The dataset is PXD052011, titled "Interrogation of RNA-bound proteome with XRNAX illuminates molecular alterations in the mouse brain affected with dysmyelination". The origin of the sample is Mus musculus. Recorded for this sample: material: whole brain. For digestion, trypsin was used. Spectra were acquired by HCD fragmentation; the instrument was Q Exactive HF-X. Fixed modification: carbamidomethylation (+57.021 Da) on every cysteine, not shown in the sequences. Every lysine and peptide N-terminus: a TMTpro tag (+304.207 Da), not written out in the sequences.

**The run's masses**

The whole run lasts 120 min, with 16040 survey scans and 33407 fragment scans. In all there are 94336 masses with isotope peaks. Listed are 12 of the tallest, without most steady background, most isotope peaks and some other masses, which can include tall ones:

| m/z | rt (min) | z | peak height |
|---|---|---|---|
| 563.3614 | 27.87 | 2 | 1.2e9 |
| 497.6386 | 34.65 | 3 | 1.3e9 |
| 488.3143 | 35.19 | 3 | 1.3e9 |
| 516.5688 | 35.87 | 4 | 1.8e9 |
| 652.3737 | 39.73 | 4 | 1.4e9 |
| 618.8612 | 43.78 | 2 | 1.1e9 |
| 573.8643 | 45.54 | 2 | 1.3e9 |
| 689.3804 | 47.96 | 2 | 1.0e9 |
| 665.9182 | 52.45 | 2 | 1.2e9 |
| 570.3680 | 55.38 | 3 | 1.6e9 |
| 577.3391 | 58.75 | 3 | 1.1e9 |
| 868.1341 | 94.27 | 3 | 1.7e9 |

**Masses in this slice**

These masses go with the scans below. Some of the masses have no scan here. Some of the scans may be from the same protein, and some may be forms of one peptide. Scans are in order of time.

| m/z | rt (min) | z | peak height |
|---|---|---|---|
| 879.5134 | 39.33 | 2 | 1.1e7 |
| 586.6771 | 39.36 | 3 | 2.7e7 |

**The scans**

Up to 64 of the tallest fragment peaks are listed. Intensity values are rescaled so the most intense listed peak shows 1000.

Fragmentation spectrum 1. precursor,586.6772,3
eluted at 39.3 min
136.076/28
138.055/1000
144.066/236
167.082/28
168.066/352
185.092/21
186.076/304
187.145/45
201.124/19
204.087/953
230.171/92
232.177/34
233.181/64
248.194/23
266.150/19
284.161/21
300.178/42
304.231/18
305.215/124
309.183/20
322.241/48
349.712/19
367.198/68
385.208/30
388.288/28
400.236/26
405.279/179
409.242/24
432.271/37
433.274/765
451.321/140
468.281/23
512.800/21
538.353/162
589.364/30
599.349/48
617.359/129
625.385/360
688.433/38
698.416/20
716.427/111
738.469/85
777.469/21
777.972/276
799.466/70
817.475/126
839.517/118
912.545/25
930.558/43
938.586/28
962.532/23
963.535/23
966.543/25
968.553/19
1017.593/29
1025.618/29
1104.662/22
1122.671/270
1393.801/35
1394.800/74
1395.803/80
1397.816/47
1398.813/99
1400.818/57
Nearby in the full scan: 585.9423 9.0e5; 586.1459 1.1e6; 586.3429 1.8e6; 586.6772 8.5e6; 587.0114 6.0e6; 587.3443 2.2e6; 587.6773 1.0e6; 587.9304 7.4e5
Ion assignments:
451.321	y1
538.353	y2
625.385	y3
738.469	y4
839.517	y5
938.586	y6
1025.618	y7
1122.671	y8
433.274	b1
617.359	b3
716.427	b4
817.475	b5
930.558	b6
1017.593	b7
1104.662	y8-H2O
599.349	b3-H2O
698.416	b4-H2O
799.466	b5-H2O
912.545	b6-H2O
405.279	a1
589.364	a3
688.433	a4
138.055	ox HexNAc fragment
144.066	ox HexNAc fragment
168.066	ox HexNAc-2H2O
186.076	ox HexNAc-H2O
204.087	ox HexNAc
777.972	Y0(2+)
167.082	internal PS-H2O
185.092	internal PS
201.124	internal VT
266.150	internal PSV-H2O
284.161	internal PSV
385.208	internal PSVT
305.215	whole tag
Likeliest peptide: QPSVTISSK with O-linked sugar of composition HexNAc1 (+203.079 Da); the site is not settled
Confidence: 90%
Protein: Neurofilament medium polypeptide (Nefm, P08553)

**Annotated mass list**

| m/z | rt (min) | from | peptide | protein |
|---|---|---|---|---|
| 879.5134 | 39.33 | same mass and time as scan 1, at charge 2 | QPSVTISSK plus O-linked sugar of composition HexNAc1 (+203.079 Da), site not determined | Nefm |
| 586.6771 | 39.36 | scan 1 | QPSVTISSK, carrying O-linked sugar of composition HexNAc1 (+203.079 Da) at an undetermined site | Nefm |